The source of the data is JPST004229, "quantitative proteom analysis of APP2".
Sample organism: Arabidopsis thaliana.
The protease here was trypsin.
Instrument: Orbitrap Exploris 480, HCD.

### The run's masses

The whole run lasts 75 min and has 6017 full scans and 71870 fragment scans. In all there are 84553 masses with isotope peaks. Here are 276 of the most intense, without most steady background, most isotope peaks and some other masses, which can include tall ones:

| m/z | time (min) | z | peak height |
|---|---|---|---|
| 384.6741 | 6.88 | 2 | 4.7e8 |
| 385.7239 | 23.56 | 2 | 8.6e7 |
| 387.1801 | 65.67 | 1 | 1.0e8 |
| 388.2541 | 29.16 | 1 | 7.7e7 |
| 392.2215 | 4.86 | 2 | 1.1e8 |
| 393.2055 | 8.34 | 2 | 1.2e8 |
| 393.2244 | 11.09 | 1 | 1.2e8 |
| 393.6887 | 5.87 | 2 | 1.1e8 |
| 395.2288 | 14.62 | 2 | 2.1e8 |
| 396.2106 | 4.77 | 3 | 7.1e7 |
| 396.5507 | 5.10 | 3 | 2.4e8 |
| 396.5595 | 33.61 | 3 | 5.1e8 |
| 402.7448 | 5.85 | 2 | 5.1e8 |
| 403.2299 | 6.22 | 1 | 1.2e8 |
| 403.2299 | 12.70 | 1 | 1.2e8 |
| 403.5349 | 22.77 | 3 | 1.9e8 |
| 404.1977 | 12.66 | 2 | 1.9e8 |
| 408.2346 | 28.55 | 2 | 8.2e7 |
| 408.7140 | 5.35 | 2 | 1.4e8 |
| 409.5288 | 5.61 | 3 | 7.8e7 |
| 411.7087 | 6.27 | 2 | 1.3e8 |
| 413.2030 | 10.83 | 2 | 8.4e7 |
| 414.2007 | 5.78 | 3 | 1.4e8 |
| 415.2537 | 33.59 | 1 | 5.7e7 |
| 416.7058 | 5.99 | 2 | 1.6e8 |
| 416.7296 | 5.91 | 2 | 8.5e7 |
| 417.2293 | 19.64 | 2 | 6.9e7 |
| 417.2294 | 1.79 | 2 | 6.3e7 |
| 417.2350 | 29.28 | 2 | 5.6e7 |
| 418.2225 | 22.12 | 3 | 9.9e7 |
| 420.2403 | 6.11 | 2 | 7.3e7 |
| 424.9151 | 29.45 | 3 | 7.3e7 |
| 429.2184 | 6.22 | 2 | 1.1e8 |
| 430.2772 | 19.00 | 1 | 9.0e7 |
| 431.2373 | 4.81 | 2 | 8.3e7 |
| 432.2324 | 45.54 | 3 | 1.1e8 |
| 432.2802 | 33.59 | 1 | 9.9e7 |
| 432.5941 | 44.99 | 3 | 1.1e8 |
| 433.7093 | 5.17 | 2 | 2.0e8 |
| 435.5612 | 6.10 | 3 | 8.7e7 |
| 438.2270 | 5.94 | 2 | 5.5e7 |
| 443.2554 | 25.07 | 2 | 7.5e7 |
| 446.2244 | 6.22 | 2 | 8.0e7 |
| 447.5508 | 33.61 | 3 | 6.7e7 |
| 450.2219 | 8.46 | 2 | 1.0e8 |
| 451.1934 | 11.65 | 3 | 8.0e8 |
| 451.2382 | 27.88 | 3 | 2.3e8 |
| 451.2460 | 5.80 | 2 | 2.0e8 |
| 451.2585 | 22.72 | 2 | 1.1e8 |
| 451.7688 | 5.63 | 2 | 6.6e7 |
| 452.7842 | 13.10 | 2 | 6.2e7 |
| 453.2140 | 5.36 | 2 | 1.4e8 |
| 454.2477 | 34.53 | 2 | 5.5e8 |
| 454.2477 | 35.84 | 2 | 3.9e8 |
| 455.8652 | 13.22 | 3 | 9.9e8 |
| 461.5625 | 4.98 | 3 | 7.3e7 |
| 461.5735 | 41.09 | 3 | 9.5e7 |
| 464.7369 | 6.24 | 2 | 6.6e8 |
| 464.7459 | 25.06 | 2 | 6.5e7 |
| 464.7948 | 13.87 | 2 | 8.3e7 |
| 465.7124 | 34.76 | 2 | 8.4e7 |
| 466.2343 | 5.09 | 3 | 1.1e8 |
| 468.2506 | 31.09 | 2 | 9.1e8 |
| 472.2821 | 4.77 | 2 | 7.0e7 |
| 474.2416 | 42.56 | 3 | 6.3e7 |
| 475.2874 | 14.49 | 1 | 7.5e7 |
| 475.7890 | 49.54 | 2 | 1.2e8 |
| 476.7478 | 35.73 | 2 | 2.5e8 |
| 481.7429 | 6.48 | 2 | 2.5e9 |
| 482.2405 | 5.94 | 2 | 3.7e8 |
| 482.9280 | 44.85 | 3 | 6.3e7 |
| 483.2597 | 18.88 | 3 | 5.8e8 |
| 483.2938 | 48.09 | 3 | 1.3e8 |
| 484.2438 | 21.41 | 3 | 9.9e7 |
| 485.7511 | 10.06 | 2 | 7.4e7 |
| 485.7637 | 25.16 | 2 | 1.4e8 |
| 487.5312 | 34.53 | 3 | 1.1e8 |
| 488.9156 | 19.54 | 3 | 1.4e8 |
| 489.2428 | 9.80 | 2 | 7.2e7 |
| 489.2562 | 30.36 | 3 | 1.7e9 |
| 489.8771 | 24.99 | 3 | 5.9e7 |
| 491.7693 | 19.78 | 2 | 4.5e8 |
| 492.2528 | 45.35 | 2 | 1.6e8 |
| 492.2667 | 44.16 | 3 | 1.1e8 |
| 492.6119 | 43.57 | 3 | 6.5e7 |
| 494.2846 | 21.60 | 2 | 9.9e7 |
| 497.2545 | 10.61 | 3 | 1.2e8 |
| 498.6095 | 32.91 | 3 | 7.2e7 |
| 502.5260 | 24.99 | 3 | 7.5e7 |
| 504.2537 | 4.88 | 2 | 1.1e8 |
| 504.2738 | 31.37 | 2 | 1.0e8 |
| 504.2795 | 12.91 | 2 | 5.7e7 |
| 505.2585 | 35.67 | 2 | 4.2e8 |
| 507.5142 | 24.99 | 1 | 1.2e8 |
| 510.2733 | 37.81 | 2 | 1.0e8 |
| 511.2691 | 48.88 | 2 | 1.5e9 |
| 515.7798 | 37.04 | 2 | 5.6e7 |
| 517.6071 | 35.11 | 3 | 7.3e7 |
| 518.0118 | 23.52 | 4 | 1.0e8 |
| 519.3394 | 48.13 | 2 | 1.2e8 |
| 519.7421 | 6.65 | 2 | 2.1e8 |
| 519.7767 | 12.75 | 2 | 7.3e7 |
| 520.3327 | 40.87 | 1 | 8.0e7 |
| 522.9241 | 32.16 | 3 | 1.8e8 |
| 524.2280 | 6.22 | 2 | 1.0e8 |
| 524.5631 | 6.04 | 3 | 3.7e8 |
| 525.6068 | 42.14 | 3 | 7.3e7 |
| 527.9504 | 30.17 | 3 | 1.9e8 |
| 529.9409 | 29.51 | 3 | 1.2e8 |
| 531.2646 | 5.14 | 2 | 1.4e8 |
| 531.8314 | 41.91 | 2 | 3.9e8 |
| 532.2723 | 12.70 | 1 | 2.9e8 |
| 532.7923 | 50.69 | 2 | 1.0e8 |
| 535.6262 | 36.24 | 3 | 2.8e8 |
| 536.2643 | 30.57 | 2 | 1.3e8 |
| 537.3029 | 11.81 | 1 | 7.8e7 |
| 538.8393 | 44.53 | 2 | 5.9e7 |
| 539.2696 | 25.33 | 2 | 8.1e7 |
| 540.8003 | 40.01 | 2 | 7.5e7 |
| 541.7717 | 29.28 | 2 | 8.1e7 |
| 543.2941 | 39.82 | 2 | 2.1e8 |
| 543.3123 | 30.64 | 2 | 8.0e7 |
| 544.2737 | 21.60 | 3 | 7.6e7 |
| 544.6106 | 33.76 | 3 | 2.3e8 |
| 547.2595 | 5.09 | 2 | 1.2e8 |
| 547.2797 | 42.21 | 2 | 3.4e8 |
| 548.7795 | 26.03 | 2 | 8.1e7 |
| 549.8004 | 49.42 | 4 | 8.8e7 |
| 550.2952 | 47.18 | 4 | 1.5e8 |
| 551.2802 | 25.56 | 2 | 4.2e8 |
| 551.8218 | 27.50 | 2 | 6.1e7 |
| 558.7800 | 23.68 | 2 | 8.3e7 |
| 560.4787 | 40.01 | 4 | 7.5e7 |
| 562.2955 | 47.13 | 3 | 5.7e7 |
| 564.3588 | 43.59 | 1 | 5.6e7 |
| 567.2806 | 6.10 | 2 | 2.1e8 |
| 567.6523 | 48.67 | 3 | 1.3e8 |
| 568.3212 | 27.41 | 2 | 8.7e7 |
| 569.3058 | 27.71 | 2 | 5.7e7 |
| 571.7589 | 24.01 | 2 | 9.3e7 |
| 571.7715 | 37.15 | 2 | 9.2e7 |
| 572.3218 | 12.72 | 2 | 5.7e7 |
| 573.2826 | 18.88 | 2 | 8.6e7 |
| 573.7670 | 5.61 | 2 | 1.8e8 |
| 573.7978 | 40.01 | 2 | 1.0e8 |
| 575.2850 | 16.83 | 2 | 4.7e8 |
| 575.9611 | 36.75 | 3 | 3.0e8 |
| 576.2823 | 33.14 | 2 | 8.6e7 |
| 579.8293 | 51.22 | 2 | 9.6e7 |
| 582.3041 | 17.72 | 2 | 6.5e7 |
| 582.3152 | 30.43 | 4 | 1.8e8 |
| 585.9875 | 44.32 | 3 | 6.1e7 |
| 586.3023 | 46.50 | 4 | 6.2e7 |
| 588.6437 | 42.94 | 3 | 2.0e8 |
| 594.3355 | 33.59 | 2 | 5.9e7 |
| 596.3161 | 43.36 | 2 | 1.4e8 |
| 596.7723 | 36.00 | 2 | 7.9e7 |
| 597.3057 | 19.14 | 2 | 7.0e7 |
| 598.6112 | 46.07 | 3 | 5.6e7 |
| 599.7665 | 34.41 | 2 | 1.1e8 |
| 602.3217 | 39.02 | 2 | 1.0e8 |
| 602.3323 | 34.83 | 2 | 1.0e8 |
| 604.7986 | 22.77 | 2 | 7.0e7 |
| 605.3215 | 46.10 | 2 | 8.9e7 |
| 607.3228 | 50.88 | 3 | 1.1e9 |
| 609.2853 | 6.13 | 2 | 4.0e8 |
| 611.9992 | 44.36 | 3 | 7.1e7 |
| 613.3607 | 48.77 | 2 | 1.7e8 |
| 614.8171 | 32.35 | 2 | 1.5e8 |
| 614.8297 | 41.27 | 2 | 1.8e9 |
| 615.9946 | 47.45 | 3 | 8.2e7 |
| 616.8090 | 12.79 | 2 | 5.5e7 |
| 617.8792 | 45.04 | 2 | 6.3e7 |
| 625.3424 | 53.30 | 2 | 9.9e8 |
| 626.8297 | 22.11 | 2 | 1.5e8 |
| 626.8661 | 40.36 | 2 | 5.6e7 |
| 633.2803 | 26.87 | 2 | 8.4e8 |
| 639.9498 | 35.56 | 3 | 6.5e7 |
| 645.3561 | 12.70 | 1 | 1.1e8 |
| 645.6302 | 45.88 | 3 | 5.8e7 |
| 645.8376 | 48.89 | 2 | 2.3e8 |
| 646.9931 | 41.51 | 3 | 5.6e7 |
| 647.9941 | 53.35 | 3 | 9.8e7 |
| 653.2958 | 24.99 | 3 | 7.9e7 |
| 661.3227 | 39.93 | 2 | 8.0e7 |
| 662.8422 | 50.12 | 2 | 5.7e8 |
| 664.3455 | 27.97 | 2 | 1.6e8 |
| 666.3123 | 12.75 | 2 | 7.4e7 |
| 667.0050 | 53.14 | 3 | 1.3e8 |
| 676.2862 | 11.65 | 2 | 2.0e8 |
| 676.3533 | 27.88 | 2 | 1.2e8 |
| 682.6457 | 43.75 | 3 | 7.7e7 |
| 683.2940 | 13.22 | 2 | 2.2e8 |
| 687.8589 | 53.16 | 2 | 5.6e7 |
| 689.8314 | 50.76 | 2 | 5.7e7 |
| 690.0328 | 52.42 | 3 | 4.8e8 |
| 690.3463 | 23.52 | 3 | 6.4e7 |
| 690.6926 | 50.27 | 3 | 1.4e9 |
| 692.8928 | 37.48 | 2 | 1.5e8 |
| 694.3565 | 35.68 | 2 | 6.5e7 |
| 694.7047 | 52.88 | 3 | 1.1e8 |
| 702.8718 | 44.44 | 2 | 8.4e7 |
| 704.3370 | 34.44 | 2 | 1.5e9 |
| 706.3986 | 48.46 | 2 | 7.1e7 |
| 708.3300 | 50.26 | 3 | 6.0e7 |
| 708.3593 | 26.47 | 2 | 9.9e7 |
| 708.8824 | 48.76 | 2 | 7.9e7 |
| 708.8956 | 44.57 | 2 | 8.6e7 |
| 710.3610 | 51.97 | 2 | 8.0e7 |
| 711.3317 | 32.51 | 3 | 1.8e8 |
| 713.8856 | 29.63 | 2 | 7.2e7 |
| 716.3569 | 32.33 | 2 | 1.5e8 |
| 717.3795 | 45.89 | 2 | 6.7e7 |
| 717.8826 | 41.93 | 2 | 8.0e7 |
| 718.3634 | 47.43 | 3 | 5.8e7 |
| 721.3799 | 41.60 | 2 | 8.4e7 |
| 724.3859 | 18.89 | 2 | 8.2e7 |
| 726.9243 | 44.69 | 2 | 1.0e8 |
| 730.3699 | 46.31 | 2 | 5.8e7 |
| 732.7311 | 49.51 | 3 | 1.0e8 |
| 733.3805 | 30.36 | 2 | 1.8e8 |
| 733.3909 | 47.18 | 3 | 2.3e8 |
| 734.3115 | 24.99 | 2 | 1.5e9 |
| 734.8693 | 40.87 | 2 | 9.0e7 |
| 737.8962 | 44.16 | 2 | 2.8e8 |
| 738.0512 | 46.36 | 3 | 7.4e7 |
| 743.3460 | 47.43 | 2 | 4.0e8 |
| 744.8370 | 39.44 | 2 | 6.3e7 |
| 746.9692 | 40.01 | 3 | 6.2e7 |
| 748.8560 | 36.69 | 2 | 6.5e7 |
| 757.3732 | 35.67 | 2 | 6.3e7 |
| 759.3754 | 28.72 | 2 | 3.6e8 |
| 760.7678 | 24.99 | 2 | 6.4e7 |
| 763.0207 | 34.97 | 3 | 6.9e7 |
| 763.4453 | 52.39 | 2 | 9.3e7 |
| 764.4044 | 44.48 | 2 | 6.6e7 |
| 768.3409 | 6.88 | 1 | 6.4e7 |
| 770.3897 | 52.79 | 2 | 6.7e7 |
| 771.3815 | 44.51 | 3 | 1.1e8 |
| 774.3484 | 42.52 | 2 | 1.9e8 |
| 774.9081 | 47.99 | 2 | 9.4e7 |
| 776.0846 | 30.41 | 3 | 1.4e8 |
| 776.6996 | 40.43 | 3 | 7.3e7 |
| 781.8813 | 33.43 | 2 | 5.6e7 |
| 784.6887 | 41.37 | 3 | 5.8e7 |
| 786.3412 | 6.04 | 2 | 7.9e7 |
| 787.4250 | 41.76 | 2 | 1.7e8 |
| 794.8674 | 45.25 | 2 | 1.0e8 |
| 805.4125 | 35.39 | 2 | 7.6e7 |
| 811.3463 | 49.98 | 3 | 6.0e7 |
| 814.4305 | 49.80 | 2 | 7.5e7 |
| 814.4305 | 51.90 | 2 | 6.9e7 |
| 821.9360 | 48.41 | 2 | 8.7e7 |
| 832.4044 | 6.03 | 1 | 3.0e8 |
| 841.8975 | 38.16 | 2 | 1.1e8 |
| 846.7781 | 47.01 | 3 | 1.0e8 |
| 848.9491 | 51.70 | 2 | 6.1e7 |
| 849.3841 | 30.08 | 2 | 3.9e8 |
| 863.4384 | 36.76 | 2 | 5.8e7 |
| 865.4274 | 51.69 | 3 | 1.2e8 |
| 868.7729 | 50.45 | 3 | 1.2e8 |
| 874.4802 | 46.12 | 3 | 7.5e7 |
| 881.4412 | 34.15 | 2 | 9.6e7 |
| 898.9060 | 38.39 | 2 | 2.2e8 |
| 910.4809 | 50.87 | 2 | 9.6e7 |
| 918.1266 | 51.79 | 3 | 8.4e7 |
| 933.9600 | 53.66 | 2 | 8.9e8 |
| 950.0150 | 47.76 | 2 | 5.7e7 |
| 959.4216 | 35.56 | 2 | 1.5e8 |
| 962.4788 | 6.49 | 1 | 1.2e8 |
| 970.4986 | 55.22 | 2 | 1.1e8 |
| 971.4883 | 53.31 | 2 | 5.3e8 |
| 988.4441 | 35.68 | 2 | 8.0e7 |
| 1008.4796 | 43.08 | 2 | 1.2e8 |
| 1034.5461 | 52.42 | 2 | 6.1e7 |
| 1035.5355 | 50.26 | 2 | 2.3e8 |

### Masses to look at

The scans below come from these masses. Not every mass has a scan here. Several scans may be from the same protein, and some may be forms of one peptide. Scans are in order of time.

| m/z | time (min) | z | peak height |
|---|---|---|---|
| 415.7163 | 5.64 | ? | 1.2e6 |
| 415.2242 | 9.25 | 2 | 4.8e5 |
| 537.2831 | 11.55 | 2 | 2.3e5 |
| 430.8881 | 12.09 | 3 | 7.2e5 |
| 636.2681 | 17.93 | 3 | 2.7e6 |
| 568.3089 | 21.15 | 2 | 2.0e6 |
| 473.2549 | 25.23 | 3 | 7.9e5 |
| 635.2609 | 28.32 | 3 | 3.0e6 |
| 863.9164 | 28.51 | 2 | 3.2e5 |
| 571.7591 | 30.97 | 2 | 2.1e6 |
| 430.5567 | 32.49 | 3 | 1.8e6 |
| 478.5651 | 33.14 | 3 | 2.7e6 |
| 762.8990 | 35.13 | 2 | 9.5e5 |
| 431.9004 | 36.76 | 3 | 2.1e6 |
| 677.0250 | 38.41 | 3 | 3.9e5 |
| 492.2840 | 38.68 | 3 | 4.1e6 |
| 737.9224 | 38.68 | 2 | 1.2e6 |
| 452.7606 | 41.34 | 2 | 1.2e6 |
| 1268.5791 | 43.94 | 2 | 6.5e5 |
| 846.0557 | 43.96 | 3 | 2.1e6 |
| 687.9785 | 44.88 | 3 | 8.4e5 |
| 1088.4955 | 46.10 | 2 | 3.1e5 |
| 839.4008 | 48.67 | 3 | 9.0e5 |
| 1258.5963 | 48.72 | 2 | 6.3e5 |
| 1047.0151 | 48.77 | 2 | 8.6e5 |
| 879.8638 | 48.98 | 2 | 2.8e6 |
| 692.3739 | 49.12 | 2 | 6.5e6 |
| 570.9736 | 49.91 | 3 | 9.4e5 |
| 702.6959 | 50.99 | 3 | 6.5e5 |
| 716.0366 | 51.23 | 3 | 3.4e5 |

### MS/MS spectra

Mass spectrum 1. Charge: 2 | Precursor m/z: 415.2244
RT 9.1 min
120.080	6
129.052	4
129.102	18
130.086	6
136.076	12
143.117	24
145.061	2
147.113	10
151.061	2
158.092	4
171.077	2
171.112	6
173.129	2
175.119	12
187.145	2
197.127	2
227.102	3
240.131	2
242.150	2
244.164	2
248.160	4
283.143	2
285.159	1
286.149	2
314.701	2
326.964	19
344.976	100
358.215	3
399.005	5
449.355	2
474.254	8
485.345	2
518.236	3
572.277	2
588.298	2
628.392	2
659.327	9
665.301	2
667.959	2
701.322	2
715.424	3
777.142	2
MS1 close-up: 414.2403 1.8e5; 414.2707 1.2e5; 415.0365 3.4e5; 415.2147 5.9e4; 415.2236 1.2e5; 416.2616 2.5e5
Rank 1: GIANPETK
How sure: 99%
Source protein: Uncharacterized protein (DL4070W, F4JKZ9)
Annotation: 129.102 is y1-H2O | 130.086 is y1-NH3 | 143.117 is a2 | 147.113 is y1 | 171.112 is b2 | 242.150 is b3 | 248.160 is y2 | 474.254 is y4 | 588.298 is y5

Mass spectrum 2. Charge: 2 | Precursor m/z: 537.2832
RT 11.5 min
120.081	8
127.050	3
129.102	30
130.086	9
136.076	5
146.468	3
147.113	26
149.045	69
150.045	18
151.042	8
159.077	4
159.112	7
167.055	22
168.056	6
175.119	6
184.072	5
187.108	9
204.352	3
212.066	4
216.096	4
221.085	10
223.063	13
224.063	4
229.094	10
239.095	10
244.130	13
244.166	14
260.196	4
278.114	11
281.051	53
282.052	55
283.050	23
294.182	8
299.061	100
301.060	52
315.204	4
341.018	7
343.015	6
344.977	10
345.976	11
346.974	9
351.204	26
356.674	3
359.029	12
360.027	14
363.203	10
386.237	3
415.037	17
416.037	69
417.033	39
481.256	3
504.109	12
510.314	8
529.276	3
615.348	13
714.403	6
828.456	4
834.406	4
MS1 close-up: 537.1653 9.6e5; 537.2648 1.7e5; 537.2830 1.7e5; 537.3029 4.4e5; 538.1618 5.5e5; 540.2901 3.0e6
Rank 1: GSTNVTQAAPK
How sure: 90%
Source protein: 3-ketoacyl-CoA synthase 3 (KCS3, Q9LQP8)
Annotation: 127.050 is b2-H2O | 129.102 is y1-H2O | 130.086 is y1-NH3 | 147.113 is y1 | 244.166 is y2 | 315.204 is y3 | 386.237 is y4 | 615.348 is y6 | 714.403 is y7 | 828.456 is y8

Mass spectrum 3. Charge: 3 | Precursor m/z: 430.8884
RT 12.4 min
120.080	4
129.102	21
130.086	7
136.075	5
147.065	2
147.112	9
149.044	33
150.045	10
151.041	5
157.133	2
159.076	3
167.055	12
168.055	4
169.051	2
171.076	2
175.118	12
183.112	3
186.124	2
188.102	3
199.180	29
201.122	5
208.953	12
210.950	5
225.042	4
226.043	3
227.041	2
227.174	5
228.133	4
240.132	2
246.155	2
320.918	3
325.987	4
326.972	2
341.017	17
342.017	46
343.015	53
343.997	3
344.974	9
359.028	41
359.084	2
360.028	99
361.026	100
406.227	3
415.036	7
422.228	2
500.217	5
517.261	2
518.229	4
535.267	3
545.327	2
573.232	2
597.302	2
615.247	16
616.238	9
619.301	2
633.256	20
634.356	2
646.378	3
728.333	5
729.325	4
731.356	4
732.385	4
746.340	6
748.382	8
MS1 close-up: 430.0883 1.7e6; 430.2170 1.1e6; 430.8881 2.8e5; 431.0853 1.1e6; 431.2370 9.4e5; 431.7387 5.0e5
Rank 1: none found

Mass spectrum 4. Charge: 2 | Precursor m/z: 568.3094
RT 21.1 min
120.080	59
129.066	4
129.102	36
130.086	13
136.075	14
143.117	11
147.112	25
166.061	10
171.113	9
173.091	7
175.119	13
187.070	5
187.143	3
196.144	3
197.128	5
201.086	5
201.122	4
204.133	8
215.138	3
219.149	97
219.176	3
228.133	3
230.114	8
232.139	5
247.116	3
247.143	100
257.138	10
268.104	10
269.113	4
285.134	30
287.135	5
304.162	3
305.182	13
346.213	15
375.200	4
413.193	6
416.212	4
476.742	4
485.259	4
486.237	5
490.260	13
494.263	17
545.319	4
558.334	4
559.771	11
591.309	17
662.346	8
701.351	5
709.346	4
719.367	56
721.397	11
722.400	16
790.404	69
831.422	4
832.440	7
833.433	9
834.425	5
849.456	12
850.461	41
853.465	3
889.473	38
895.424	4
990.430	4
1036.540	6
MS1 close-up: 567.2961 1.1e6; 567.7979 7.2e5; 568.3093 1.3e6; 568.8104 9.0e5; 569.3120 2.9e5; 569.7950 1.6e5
Rank 1: VFVAGATGQTGK
How sure: 99%
Source protein: Uncharacterized protein At2g34460, chloroplastic (At2g34460, Q8H124)
Annotation: 120.080 is Imm-F | 129.066 is int(AG) | 129.102 is y1-H2O | 130.086 is y1-NH3 | 143.117 is int(VA-CO) | 147.112 is y1 | 171.113 is int(VA) | 173.091 is int(AT) | 204.133 is y2 | 219.149 is a2 | 228.133 is int(VAG) | 230.114 is int(QT) | 247.143 is b2 | 287.135 is int(TGQ) | 305.182 is y3 | 346.213 is b3 | 375.200 is int(FVAG) | 416.212 is y4-NH3 | 490.260 is y5 | 591.309 is y6 | 662.346 is y7 | 701.351 is y8-H2O | 719.367 is y8 | 790.404 is y9 | 889.473 is y10 | 1036.540 is y11

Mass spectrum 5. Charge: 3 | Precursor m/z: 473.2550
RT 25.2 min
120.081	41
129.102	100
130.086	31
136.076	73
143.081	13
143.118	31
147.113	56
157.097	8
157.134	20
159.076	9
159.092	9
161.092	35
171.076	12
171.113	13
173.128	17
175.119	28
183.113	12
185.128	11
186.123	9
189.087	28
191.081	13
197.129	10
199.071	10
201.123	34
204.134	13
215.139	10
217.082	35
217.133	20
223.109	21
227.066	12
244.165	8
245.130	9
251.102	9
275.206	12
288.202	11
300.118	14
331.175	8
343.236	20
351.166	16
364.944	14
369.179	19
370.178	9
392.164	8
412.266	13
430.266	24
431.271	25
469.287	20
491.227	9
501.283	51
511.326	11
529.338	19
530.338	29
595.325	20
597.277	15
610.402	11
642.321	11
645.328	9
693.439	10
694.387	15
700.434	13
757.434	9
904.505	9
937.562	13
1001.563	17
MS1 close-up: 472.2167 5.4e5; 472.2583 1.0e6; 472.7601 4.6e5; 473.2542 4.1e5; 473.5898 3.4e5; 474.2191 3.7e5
Rank 1: TSEVPFM(ox)VVHKK
How sure: 99%
Source protein: Translocon-associated protein subunit beta (AXX17_At5g13480, A0A178UED6)
Annotation: 120.081 is Imm-F | 129.102 is y1-H2O | 130.086 is y1-NH3 | 147.113 is y1 | 161.092 is a2 | 171.076 is b2-H2O | 189.087 is b2 | 275.206 is y2 | 300.118 is b3-H2O | 392.164 is int(PFM(ox)) | 412.266 is y3 | 469.287 is y8-CH4SO^2 | 491.227 is int(VPFM(ox)) | 501.283 is y8^2 | 511.326 is y4 | 610.402 is y5 | 693.439 is y6-CH4SO | 757.434 is y6 | 904.505 is y7 | 937.562 is y8-CH4SO | 1001.563 is y8

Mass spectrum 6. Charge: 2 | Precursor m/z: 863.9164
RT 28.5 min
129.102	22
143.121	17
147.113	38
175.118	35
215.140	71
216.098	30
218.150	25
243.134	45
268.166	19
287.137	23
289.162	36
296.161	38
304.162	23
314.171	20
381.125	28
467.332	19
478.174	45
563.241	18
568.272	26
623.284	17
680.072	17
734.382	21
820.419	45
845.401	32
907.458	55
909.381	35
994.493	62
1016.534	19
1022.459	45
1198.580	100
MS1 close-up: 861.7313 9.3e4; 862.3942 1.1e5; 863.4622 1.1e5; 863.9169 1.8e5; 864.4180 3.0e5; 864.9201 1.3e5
Rank 1: ELASQGFSSSSSNNIAK
How sure: 99%
Source protein: OVARIAN TUMOR DOMAIN-containing deubiquitinating enzyme 5 (OTU5, Q9LYC7)
Annotation: 129.102 is y1-H2O | 147.113 is y1 | 215.140 is a2 | 216.098 is int(SQ) | 218.150 is y2 | 243.134 is b2 | 287.137 is int(ASQ) | 296.161 is b3-H2O | 314.171 is b3 | 568.272 is b6-H2O | 820.419 is y8 | 907.458 is y9 | 994.493 is y10 | 1198.580 is y12

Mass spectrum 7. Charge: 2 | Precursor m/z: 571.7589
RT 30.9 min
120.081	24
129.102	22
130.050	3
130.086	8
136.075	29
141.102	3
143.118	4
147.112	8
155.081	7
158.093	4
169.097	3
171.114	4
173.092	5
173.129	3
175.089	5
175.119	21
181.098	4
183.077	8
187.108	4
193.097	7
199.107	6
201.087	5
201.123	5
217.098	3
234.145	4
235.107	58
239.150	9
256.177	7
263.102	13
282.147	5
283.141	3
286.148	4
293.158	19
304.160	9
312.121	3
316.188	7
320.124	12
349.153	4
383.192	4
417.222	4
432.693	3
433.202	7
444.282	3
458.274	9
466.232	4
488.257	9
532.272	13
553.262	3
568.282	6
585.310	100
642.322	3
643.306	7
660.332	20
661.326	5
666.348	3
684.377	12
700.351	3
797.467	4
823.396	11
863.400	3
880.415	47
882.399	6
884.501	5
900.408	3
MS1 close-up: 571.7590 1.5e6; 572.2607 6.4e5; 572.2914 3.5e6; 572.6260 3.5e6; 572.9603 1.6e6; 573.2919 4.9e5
Rank 1: DFGYQVEER
How sure: 99%
Source protein: Methionine aminotransferase BCAT4 (BCAT4, Q9LE06)
Annotation: 120.081 is Imm-F | 136.075 is Imm-Y | 158.093 is y1-NH3 | 175.119 is y1 | 235.107 is a2 | 263.102 is b2 | 286.148 is y2-H2O | 304.160 is y2 | 320.124 is b3 | 349.153 is int(GYQ) | 433.202 is y3 | 532.272 is y4 | 642.322 is y5-H2O | 643.306 is y5-NH3 | 660.332 is y5 | 823.396 is y6 | 880.415 is y7

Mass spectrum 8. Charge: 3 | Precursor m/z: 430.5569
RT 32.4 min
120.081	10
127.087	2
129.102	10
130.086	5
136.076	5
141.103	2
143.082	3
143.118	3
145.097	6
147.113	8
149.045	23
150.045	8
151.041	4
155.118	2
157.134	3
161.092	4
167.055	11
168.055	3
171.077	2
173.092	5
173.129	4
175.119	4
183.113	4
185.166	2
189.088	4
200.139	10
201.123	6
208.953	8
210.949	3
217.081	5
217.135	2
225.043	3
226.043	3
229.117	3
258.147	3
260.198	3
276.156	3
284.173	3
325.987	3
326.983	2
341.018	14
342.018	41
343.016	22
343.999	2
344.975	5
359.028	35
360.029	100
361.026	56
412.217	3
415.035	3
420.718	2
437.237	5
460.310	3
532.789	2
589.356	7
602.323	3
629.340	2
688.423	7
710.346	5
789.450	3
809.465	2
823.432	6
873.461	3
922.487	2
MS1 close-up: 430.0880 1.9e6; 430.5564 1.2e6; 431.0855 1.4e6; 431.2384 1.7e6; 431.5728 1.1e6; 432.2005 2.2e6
Rank 1: TSEVPFM(ox)VVHK
How sure: 45%
Other candidates: anything else (55%)
Source protein: Translocon-associated protein subunit beta (AXX17_At5g13480, A0A178UED6), if the peptide is right
Annotation: 120.081 is Imm-F | 129.102 is y1-H2O | 130.086 is y1-NH3 | 147.113 is y1 | 161.092 is a2 | 171.077 is b2-H2O | 189.088 is b2 | 284.173 is y2 | 437.237 is y7^2 | 629.340 is y5 | 809.465 is y7-CH4SO | 873.461 is y7

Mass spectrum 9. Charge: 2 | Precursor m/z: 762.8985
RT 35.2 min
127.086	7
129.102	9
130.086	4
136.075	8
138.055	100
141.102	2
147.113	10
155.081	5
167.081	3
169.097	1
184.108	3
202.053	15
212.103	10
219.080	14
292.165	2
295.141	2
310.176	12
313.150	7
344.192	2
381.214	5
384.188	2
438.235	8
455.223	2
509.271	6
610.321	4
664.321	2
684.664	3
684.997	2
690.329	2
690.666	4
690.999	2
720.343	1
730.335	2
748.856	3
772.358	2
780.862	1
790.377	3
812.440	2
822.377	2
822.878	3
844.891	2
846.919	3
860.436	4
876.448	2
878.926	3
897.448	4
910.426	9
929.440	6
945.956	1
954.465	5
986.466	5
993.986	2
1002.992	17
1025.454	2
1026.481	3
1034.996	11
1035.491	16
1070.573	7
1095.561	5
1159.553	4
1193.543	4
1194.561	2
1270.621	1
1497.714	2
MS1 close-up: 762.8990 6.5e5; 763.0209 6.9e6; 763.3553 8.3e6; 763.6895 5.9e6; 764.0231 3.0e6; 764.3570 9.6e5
Rank 1: APSAQPLPVSVSDEK
How sure: 90%
Source protein: Methionine aminotransferase BCAT4 (BCAT4, Q9LE06)
Annotation: 129.102 is y1-H2O | 130.086 is y1-NH3 | 141.102 is a2 | 147.113 is y1 | 169.097 is b2 | 455.223 is b5 | 664.321 is y6 | 860.436 is y8 | 1070.573 is y10
Probably co-isolated: AM(ox)PNTLM(ox)FRPADGNETAGAYK/3 at m/z 763.02, with 219.080 is b2 | 310.176 is y2 | 381.214 is y3 | 438.235 is y4 | 509.271 is y5 | 610.321 is y6 | 910.426 is y9 | 1025.454 is y10 | 1193.543 is y12

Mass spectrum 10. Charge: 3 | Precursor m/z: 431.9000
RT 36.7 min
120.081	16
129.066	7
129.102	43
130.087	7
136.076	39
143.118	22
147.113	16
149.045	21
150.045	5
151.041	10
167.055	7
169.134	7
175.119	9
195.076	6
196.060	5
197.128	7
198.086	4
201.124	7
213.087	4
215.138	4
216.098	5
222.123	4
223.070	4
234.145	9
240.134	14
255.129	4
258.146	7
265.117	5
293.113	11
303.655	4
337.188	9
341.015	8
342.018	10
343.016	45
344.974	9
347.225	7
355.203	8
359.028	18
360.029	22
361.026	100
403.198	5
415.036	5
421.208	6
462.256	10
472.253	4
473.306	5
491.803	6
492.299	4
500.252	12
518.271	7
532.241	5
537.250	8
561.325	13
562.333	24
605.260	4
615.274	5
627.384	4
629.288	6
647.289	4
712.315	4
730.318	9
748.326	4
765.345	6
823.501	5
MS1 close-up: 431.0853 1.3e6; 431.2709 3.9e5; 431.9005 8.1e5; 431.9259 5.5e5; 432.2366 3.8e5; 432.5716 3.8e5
Rank 1: NM(ox)KFPVVDLSK
How sure: 90%
Source protein: 1-aminocyclopropane-1-carboxylate oxidase 2 (ACO2, Q41931)
Annotation: 120.081 is Imm-F | 129.102 is y1-H2O | 130.087 is y1-NH3 | 147.113 is y1 | 198.086 is b2-CH4SO | 234.145 is y2 | 462.256 is y4 | 537.250 is b4 | 561.325 is y5

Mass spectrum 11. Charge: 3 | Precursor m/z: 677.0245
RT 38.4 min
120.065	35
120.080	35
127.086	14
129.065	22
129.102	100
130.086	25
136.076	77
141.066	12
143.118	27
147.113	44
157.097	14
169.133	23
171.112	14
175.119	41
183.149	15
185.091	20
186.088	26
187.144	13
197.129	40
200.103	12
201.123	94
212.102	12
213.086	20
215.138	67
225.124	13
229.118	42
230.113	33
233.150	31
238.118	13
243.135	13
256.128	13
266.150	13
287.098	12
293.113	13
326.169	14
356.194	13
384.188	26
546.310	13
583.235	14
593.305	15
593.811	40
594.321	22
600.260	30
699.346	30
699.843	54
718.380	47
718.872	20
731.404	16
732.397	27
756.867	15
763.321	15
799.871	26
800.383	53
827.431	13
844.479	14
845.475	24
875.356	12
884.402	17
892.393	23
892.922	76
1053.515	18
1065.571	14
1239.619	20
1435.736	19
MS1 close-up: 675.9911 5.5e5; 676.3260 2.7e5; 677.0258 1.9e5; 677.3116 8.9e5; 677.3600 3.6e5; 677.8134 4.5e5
Rank 1: PSAQPLPVSVSDEKYANVK
How sure: 90%
Source protein: Methionine aminotransferase BCAT4 (BCAT4, Q9LE06)
Annotation: 129.102 is y1-H2O | 130.086 is y1-NH3 | 136.076 is Imm-Y | 147.113 is y1 | 157.097 is a2 | 185.091 is b2 | 238.118 is b3-H2O | 256.128 is b3 | 356.194 is a4 | 384.188 is b4 | 594.321 is b6 | 718.380 is b14^2 | 1053.515 is y9 | 1239.619 is y11 | 1435.736 is b14

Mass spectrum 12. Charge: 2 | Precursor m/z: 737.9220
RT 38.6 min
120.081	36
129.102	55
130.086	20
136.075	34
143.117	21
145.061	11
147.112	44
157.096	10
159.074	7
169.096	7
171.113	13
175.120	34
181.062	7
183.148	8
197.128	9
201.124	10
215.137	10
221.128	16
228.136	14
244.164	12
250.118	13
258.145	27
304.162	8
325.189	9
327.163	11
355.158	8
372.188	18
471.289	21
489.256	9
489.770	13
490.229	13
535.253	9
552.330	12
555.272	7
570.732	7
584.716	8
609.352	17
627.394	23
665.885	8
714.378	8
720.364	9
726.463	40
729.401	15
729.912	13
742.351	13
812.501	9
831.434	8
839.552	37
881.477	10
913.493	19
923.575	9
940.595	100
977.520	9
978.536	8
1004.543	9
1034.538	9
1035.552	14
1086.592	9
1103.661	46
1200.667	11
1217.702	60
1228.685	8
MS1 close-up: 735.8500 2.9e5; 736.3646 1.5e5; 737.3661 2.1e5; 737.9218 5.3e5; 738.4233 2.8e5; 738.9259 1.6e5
Rank 1: SGINYTIVRPGGLK
How sure: 99%
Source protein: Uncharacterized protein At2g34460, chloroplastic (At2g34460, Q8H124)
Annotation: 129.102 is y1-H2O | 130.086 is y1-NH3 | 136.075 is Imm-Y | 143.117 is int(GI-CO) | 145.061 is b2 | 147.112 is y1 | 171.113 is int(GI) | 197.128 is int(TI-H2O) | 215.137 is int(TI) | 228.136 is int(IN) | 258.145 is b3 | 325.189 is int(PGGL) | 355.158 is b4-NH3 | 372.188 is b4 | 471.289 is y5 | 535.253 is b5 | 552.330 is y10^2 | 609.352 is y11^2 | 627.394 is y6 | 665.885 is y12^2 | 726.463 is y7 | 729.401 is precursor-NH3^2 | 831.434 is b8-NH3 | 839.552 is y8 | 923.575 is y9-NH3 | 940.595 is y9 | 1004.543 is b9 | 1103.661 is y10 | 1200.667 is y11-NH3 | 1217.702 is y11

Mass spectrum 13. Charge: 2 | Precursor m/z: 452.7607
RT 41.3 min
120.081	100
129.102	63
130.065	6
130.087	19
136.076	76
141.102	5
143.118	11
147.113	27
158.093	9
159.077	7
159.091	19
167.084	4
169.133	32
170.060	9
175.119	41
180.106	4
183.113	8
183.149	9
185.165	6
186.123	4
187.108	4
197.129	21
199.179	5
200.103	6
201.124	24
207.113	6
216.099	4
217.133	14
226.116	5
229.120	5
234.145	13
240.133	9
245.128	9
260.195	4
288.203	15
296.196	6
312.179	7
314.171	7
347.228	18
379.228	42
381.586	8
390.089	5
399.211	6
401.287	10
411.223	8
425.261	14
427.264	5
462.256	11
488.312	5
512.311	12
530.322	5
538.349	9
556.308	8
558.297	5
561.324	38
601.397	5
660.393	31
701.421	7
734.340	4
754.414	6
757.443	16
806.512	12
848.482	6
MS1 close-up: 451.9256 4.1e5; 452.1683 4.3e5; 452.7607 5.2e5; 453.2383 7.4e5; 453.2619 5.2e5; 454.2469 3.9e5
Against scan 10, the neutral mass is about 389.17 Da lighter. Recurring here: scan 10's y1, y2, y4 and y5.
Rank 1: FPVVDLSK
How sure: 99%
Source protein: 1-aminocyclopropane-1-carboxylate oxidase 2 (ACO2, Q41931)
Annotation: 120.081 is Imm-F | 129.102 is y1-H2O | 130.087 is y1-NH3 | 147.113 is y1 | 217.133 is a2 | 234.145 is y2 | 245.128 is b2 | 296.196 is int(PVV) | 314.171 is int(VVD) | 347.228 is y3 | 379.228 is y7^2 | 411.223 is int(PVVD) | 462.256 is y4 | 558.297 is b5 | 561.324 is y5 | 660.393 is y6 | 757.443 is y7

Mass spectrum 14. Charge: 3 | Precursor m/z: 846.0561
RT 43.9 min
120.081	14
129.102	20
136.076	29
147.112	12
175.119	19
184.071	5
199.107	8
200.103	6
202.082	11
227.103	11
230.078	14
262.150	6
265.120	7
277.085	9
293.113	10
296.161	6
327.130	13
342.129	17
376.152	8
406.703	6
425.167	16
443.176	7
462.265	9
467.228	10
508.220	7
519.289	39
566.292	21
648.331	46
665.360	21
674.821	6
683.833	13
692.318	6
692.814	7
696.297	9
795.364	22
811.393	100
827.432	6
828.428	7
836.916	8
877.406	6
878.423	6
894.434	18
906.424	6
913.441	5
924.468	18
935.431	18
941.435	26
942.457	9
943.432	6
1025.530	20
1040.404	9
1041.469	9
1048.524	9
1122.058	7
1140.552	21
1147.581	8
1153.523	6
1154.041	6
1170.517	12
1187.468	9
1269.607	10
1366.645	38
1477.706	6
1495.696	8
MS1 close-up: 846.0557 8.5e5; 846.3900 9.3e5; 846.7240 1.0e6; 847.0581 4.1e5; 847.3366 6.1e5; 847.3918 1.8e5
Rank 1: NDPPTGNVVM(ox)EPEDTLYEGSISR
How sure: 99%
Source protein: Uncharacterized protein At2g34460, chloroplastic (At2g34460, Q8H124)
Annotation: 136.076 is Imm-Y | 175.119 is y1 | 199.107 is int(PT) | 202.082 is a2 | 227.103 is int(EP) | 230.078 is b2 | 262.150 is y2 | 265.120 is int(YE-CO) | 277.085 is int(M(ox)E) | 293.113 is int(YE) | 296.161 is int(PPT) | 327.130 is b3 | 342.129 is int(PED) | 376.152 is int(VM(ox)E) | 443.176 is int(PEDT) | 462.265 is y4 | 467.228 is int(PPTGN) | 519.289 is y5 | 566.292 is int(PPTGNV) | 648.331 is y6 | 674.821 is y12-H2O^2 | 683.833 is y12^2 | 696.297 is b7 | 795.364 is b8 | 811.393 is y7 | 877.406 is b9-NH3 | 894.434 is b9 | 924.468 is y8 | 1025.530 is y9 | 1041.469 is b10 | 1140.552 is y10 | 1154.041 is y21^2 | 1170.517 is b11 | 1269.607 is y11 | 1366.645 is y12 | 1495.696 is y13

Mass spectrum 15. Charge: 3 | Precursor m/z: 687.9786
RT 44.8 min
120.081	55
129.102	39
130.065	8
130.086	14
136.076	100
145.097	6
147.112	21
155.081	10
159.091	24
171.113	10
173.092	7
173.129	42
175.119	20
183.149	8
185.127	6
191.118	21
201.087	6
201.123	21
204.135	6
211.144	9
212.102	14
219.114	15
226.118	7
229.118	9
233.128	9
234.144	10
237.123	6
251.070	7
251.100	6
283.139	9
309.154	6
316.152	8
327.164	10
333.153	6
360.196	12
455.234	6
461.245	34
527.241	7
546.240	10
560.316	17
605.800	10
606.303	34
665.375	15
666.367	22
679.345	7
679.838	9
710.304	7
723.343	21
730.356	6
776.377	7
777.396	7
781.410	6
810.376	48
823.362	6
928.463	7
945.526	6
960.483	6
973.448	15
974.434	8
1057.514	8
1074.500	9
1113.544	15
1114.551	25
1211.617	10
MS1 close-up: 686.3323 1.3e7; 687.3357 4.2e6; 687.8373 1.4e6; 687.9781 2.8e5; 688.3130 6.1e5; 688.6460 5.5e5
Rank 1: no reliable match

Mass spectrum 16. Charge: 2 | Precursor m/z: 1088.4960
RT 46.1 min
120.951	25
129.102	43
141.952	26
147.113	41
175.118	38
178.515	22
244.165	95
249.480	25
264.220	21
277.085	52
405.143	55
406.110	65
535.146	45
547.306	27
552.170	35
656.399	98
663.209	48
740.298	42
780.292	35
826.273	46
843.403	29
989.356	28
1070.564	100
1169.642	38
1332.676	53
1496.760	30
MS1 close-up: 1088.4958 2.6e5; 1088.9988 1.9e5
Rank 1: EM(ox)M(ox)EQYYVGEIDPTTIPK
How sure: 90%
Source protein: Cytochrome b5 isoform B (CYTB5-B, O48845)
Annotation: 129.102 is y1-H2O | 147.113 is y1 | 244.165 is y2 | 277.085 is b2 | 405.143 is int(M(ox)EQ) | 406.110 is b3-H2O | 535.146 is b4-H2O | 656.399 is y6 | 663.209 is b5-H2O | 780.292 is b6-CH4SO | 826.273 is b6-H2O | 1070.564 is y10 | 1169.642 is y11

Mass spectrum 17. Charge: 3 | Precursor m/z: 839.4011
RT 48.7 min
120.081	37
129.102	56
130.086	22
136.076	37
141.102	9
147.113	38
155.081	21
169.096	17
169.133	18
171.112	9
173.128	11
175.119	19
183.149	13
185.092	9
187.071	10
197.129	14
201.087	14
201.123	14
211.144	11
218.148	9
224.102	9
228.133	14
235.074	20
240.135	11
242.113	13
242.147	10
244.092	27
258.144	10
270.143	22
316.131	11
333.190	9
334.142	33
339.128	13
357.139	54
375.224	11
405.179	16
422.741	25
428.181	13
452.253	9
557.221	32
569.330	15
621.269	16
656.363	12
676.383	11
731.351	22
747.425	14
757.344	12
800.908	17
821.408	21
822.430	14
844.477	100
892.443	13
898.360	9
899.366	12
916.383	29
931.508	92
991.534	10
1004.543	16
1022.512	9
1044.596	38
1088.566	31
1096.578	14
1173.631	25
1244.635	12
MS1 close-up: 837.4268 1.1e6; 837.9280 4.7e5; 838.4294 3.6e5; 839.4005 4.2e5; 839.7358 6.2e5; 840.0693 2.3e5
Rank 1: M(ox)SVASFYNPGSDAEISPATSLVEK
How sure: 99%
Source protein: 1-aminocyclopropane-1-carboxylate oxidase 2 (ACO2, Q41931)
Annotation: 120.081 is Imm-F | 129.102 is y1-H2O | 130.086 is y1-NH3 | 136.076 is Imm-Y | 141.102 is int(PA-CO) | 147.113 is y1 | 155.081 is int(PG) | 169.096 is int(PA) | 171.112 is int(VA) | 173.128 is int(IS-CO) | 185.092 is int(SP) | 187.071 is int(DA) | 201.087 is int(AE) | 201.123 is int(IS) | 224.102 is int(PGS-H2O) | 235.074 is b2 | 242.113 is int(PGS) | 258.144 is y2-H2O | 270.143 is b3-CH4SO | 316.131 is b3-H2O | 334.142 is b3 | 357.139 is int(PGSD) | 375.224 is y3 | 405.179 is b4 | 422.741 is y8^2 | 557.221 is int(PGSDAE) | 569.330 is int(PATSLV) | 621.269 is b6-H2O | 676.383 is y6 | 747.425 is y7 | 800.908 is y16^2 | 844.477 is y8 | 899.366 is b8-NH3 | 916.383 is b8 | 931.508 is y9 | 1044.596 is y10 | 1173.631 is y11

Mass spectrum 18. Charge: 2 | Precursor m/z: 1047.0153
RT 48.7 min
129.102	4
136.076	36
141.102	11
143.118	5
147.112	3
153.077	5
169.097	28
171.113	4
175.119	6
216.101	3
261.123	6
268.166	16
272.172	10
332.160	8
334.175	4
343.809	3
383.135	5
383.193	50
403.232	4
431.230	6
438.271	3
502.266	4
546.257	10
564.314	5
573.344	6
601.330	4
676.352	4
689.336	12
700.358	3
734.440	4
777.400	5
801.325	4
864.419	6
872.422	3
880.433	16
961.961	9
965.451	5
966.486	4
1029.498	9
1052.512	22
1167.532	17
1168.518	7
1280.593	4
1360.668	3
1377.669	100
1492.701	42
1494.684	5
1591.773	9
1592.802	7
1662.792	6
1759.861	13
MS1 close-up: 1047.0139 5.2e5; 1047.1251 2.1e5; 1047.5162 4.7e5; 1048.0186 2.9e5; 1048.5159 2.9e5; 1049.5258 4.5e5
Rank 1: KLEMLVDPDLQTNYEER
How sure: 80%
Other candidates: KLEMVLDPDLQTNYEER (5%)
These differ by one swap of neighbours.
Source protein: Somatic embryogenesis receptor kinase 1 (SERK1, Q94AG2), if the peptide is right
Annotation (best match): 136.076 is Imm-Y | 175.119 is y1 | 502.266 is b4 | 1052.512 is y8 | 1167.532 is y9 | 1591.773 is y13

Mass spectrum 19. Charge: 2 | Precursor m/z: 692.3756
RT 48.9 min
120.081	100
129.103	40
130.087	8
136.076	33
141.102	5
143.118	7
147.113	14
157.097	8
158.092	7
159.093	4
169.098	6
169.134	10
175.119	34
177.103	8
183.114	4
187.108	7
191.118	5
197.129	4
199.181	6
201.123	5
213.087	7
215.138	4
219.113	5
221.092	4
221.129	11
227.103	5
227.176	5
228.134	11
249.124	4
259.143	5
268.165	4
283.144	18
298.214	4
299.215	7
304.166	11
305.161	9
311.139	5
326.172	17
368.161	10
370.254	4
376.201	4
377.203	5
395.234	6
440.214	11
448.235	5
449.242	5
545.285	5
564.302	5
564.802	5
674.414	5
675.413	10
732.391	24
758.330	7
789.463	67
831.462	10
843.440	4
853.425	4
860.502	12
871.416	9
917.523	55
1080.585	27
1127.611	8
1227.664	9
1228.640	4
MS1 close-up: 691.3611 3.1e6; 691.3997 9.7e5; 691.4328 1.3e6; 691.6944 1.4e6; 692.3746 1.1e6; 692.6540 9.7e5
Rank 1: GVFYGAPAVVTFR
How sure: 99%
Source protein: Translocon-associated protein subunit beta (AXX17_At5g13480, A0A178UED6)
Annotation: 120.081 is Imm-F | 129.103 is a2 | 136.076 is Imm-Y | 141.102 is int(AP-CO) | 157.097 is b2 | 158.092 is y1-NH3 | 169.098 is int(AP) | 175.119 is y1 | 183.114 is int(VT-H2O) | 201.123 is int(VT) | 221.092 is int(YG) | 221.129 is int(TF-CO) | 249.124 is int(TF) | 268.165 is int(PAV) | 283.144 is int(FY-CO) | 304.166 is b3 | 305.161 is y2-NH3 | 311.139 is int(FY) | 368.161 is int(FYG) | 395.234 is y7^2 | 789.463 is y7 | 860.502 is y8 | 917.523 is y9 | 1080.585 is y10 | 1227.664 is y11

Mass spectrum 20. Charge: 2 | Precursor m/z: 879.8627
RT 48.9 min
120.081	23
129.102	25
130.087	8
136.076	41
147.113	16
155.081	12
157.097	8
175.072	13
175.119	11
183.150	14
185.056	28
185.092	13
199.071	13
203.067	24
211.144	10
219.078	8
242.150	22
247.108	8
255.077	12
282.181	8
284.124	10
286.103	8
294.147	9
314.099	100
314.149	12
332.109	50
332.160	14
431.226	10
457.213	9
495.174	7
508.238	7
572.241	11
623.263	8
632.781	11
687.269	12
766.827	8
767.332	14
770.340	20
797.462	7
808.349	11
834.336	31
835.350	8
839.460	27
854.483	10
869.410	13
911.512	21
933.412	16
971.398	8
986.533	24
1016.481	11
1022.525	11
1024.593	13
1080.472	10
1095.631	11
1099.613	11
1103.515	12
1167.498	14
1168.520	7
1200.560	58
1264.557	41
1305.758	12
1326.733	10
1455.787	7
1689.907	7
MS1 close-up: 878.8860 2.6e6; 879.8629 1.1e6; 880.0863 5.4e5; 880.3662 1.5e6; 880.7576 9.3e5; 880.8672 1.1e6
Rank 1: DSEYPSFVFDDYM(ox)K
How sure: 99%
Source protein: 1-aminocyclopropane-1-carboxylate oxidase 2 (ACO2, Q41931)
Annotation: 120.081 is Imm-F | 129.102 is y1-H2O | 130.087 is y1-NH3 | 136.076 is Imm-Y | 147.113 is y1 | 157.097 is int(PS-CO) | 175.072 is a2 | 185.056 is b2-H2O | 185.092 is int(PS) | 203.067 is b2 | 294.147 is y2 | 314.099 is b3-H2O | 314.149 is int(PSF-H2O) | 332.109 is b3 | 332.160 is int(PSF) | 431.226 is int(PSFV) | 457.213 is y3 | 495.174 is b4 | 508.238 is y4-CH4SO | 572.241 is y4 | 632.781 is y10^2 | 687.269 is y5 | 770.340 is y6-CH4SO | 834.336 is y6 | 869.410 is y7-CH4SO | 933.412 is y7 | 1080.472 is y8 | 1167.498 is y9 | 1200.560 is y10-CH4SO | 1264.557 is y10

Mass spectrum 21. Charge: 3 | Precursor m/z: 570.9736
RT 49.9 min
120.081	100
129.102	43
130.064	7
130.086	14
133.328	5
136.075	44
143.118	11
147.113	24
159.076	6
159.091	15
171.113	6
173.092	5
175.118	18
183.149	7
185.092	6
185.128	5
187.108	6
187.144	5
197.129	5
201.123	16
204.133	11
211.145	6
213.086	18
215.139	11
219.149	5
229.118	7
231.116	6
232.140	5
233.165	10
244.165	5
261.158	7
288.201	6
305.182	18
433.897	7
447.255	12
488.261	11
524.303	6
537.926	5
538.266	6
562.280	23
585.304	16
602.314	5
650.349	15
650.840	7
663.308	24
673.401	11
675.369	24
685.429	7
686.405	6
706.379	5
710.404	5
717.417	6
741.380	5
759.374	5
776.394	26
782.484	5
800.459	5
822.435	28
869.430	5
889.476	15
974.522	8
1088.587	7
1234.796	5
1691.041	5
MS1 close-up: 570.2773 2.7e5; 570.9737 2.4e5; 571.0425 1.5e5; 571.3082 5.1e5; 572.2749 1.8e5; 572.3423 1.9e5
Rank 1: KQGFSDILFLDAATGK
How sure: 99%
Source protein: Methionine aminotransferase BCAT4 (BCAT4, Q9LE06)
Annotation: 120.081 is b2-H2O^2 | 129.102 is y1-H2O | 130.086 is y1-NH3 | 147.113 is y1 | 159.076 is int(TG) | 173.092 is int(AT) | 187.108 is y2-NH3 | 201.123 is int(DI-CO) | 204.133 is y2 | 229.118 is int(DI) | 233.165 is int(LF-CO) | 261.158 is int(LF) | 305.182 is y3 | 447.255 is y5 | 562.280 is y6 | 663.308 is b6 | 675.369 is y7 | 759.374 is b7-NH3 | 776.394 is b7 | 822.435 is y8 | 889.476 is b8

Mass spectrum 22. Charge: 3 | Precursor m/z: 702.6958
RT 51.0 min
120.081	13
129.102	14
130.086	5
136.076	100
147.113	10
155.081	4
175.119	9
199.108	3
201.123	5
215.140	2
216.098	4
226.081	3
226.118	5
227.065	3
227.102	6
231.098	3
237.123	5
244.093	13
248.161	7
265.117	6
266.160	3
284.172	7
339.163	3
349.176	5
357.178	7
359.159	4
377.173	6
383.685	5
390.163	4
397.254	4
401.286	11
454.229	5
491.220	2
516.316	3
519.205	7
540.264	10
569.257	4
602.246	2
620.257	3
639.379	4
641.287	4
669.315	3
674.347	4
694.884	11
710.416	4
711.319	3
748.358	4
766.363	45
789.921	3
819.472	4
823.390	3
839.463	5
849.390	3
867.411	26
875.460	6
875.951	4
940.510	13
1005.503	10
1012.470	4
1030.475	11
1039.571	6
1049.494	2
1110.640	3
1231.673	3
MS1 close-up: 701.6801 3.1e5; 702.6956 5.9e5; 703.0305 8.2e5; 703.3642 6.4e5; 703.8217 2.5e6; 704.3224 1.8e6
Rank 1: QDLPGALDDAAVTEALELHK
How sure: 99%
Source protein: ADP-ribosylation factor 3 (ARF3, P40940)
Annotation: 129.102 is y1-H2O | 130.086 is y1-NH3 | 147.113 is y1 | 216.098 is a2 | 226.081 is b2-H2O | 226.118 is int(PGA) | 227.065 is b2-NH3 | 244.093 is b2 | 266.160 is y2-H2O | 284.172 is y2 | 339.163 is b3-H2O | 357.178 is b3 | 397.254 is y3 | 454.229 is b4 | 569.257 is int(PGALDD) | 639.379 is y5 | 710.416 is y6 | 839.463 is y7 | 875.460 is y17^2 | 940.510 is y8 | 1039.571 is y9 | 1049.494 is b11-H2O

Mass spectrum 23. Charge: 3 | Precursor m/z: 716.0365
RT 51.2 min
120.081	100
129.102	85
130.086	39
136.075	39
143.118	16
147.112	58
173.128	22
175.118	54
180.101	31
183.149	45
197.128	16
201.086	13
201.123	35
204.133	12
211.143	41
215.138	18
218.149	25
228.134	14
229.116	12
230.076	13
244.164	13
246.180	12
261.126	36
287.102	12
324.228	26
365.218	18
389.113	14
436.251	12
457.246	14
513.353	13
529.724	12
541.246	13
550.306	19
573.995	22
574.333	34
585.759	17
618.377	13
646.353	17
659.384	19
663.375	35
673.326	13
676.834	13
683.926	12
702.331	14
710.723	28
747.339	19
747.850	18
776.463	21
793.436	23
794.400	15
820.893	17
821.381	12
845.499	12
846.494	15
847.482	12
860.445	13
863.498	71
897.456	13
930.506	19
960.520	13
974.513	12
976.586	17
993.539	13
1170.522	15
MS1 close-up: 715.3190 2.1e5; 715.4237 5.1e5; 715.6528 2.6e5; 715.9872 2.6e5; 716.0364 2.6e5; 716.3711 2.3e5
Rank 1: IM(ox)NVGHETSNALSLINAFAK
How sure: 99%
Source protein: Ripening-related protein-like (Q8L8T0)
Annotation: 120.081 is Imm-F | 129.102 is y1-H2O | 130.086 is y1-NH3 | 147.112 is y1 | 197.128 is b2-CH4SO | 201.123 is y2-NH3 | 218.149 is y2 | 261.126 is b2 | 365.218 is y3 | 436.251 is y4 | 541.246 is b10-H2O^2 | 550.306 is y5 | 585.759 is b11^2 | 646.353 is y6-NH3 | 663.375 is y6 | 776.463 is y7 | 845.499 is y8-H2O | 863.498 is y8 | 976.586 is y9 | 1170.522 is b11

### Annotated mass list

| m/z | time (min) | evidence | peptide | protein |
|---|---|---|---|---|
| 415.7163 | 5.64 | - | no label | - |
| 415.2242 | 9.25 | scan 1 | GIANPETK | Uncharacterized protein (F4JKZ9) |
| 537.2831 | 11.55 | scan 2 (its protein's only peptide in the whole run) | GSTNVTQAAPK | KCS3 (rests on one peptide) |
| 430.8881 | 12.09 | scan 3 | no label | - |
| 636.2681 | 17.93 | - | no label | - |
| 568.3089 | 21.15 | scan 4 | VFVAGATGQTGK | At2g34460 |
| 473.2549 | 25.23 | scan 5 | TSEVPFM(ox)VVHKK | Translocon-associated protein subunit beta (A0A178UED6) |
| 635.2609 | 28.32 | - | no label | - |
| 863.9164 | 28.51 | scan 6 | ELASQGFSSSSSNNIAK | OTU5 |
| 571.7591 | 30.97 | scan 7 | DFGYQVEER | BCAT4 |
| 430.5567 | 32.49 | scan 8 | TSEVPFM(ox)VVHK (only a guess) | Translocon-associated protein subunit beta (A0A178UED6), if the peptide is right |
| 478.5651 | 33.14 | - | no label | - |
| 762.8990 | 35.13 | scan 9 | APSAQPLPVSVSDEK | BCAT4 |
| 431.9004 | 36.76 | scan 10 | NM(ox)KFPVVDLSK | ACO2 |
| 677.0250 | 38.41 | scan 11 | PSAQPLPVSVSDEKYANVK | BCAT4 |
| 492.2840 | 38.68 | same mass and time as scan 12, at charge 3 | SGINYTIVRPGGLK | At2g34460 |
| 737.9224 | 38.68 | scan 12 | SGINYTIVRPGGLK | At2g34460 |
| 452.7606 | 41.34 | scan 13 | FPVVDLSK | ACO2 |
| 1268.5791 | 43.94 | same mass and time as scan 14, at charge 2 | NDPPTGNVVM(ox)EPEDTLYEGSISR | At2g34460 |
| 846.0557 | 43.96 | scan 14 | NDPPTGNVVM(ox)EPEDTLYEGSISR | At2g34460 |
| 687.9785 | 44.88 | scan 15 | no label | - |
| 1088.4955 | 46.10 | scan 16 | EM(ox)M(ox)EQYYVGEIDPTTIPK | CYTB5-B |
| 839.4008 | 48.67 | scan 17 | M(ox)SVASFYNPGSDAEISPATSLVEK | ACO2 |
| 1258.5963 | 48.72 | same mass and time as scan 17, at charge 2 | M(ox)SVASFYNPGSDAEISPATSLVEK | ACO2 |
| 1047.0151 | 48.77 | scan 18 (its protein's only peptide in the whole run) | KLEMLVDPDLQTNYEER (uncertain) | SERK1, if the peptide is right (rests on one peptide) |
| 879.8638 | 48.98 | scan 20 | DSEYPSFVFDDYM(ox)K | ACO2 |
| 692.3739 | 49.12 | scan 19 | GVFYGAPAVVTFR | Translocon-associated protein subunit beta (A0A178UED6) |
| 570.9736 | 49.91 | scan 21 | KQGFSDILFLDAATGK | BCAT4 |
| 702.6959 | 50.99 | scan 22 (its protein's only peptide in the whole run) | QDLPGALDDAAVTEALELHK | ARF3 (rests on one peptide) |
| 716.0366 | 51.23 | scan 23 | IM(ox)NVGHETSNALSLINAFAK | Ripening-related protein-like (Q8L8T0) |

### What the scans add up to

- Scans 4, 12 and 14: 3 peptides of Uncharacterized protein At2g34460, chloroplastic (At2g34460, Q8H124). These scans cover residues 49-60 and 200-236 of its 280 residues.
- Scans 5 and 19: 2 peptides of Translocon-associated protein subunit beta (AXX17_At5g13480, A0A178UED6). These scans cover residues 25-36 and 110-122 of its 195 residues. Scan 8 may belong here too.
- Scans 7, 9, 11 and 21: 4 peptides of Methionine aminotransferase BCAT4 (BCAT4, Q9LE06). These scans cover residues 2-21, 215-230 and 272-280 of its 354 residues.
- Scans 10, 13, 17 and 20: 4 peptides of 1-aminocyclopropane-1-carboxylate oxidase 2 (ACO2, Q41931). These scans cover residues 4-14 and 248-285 of its 320 residues.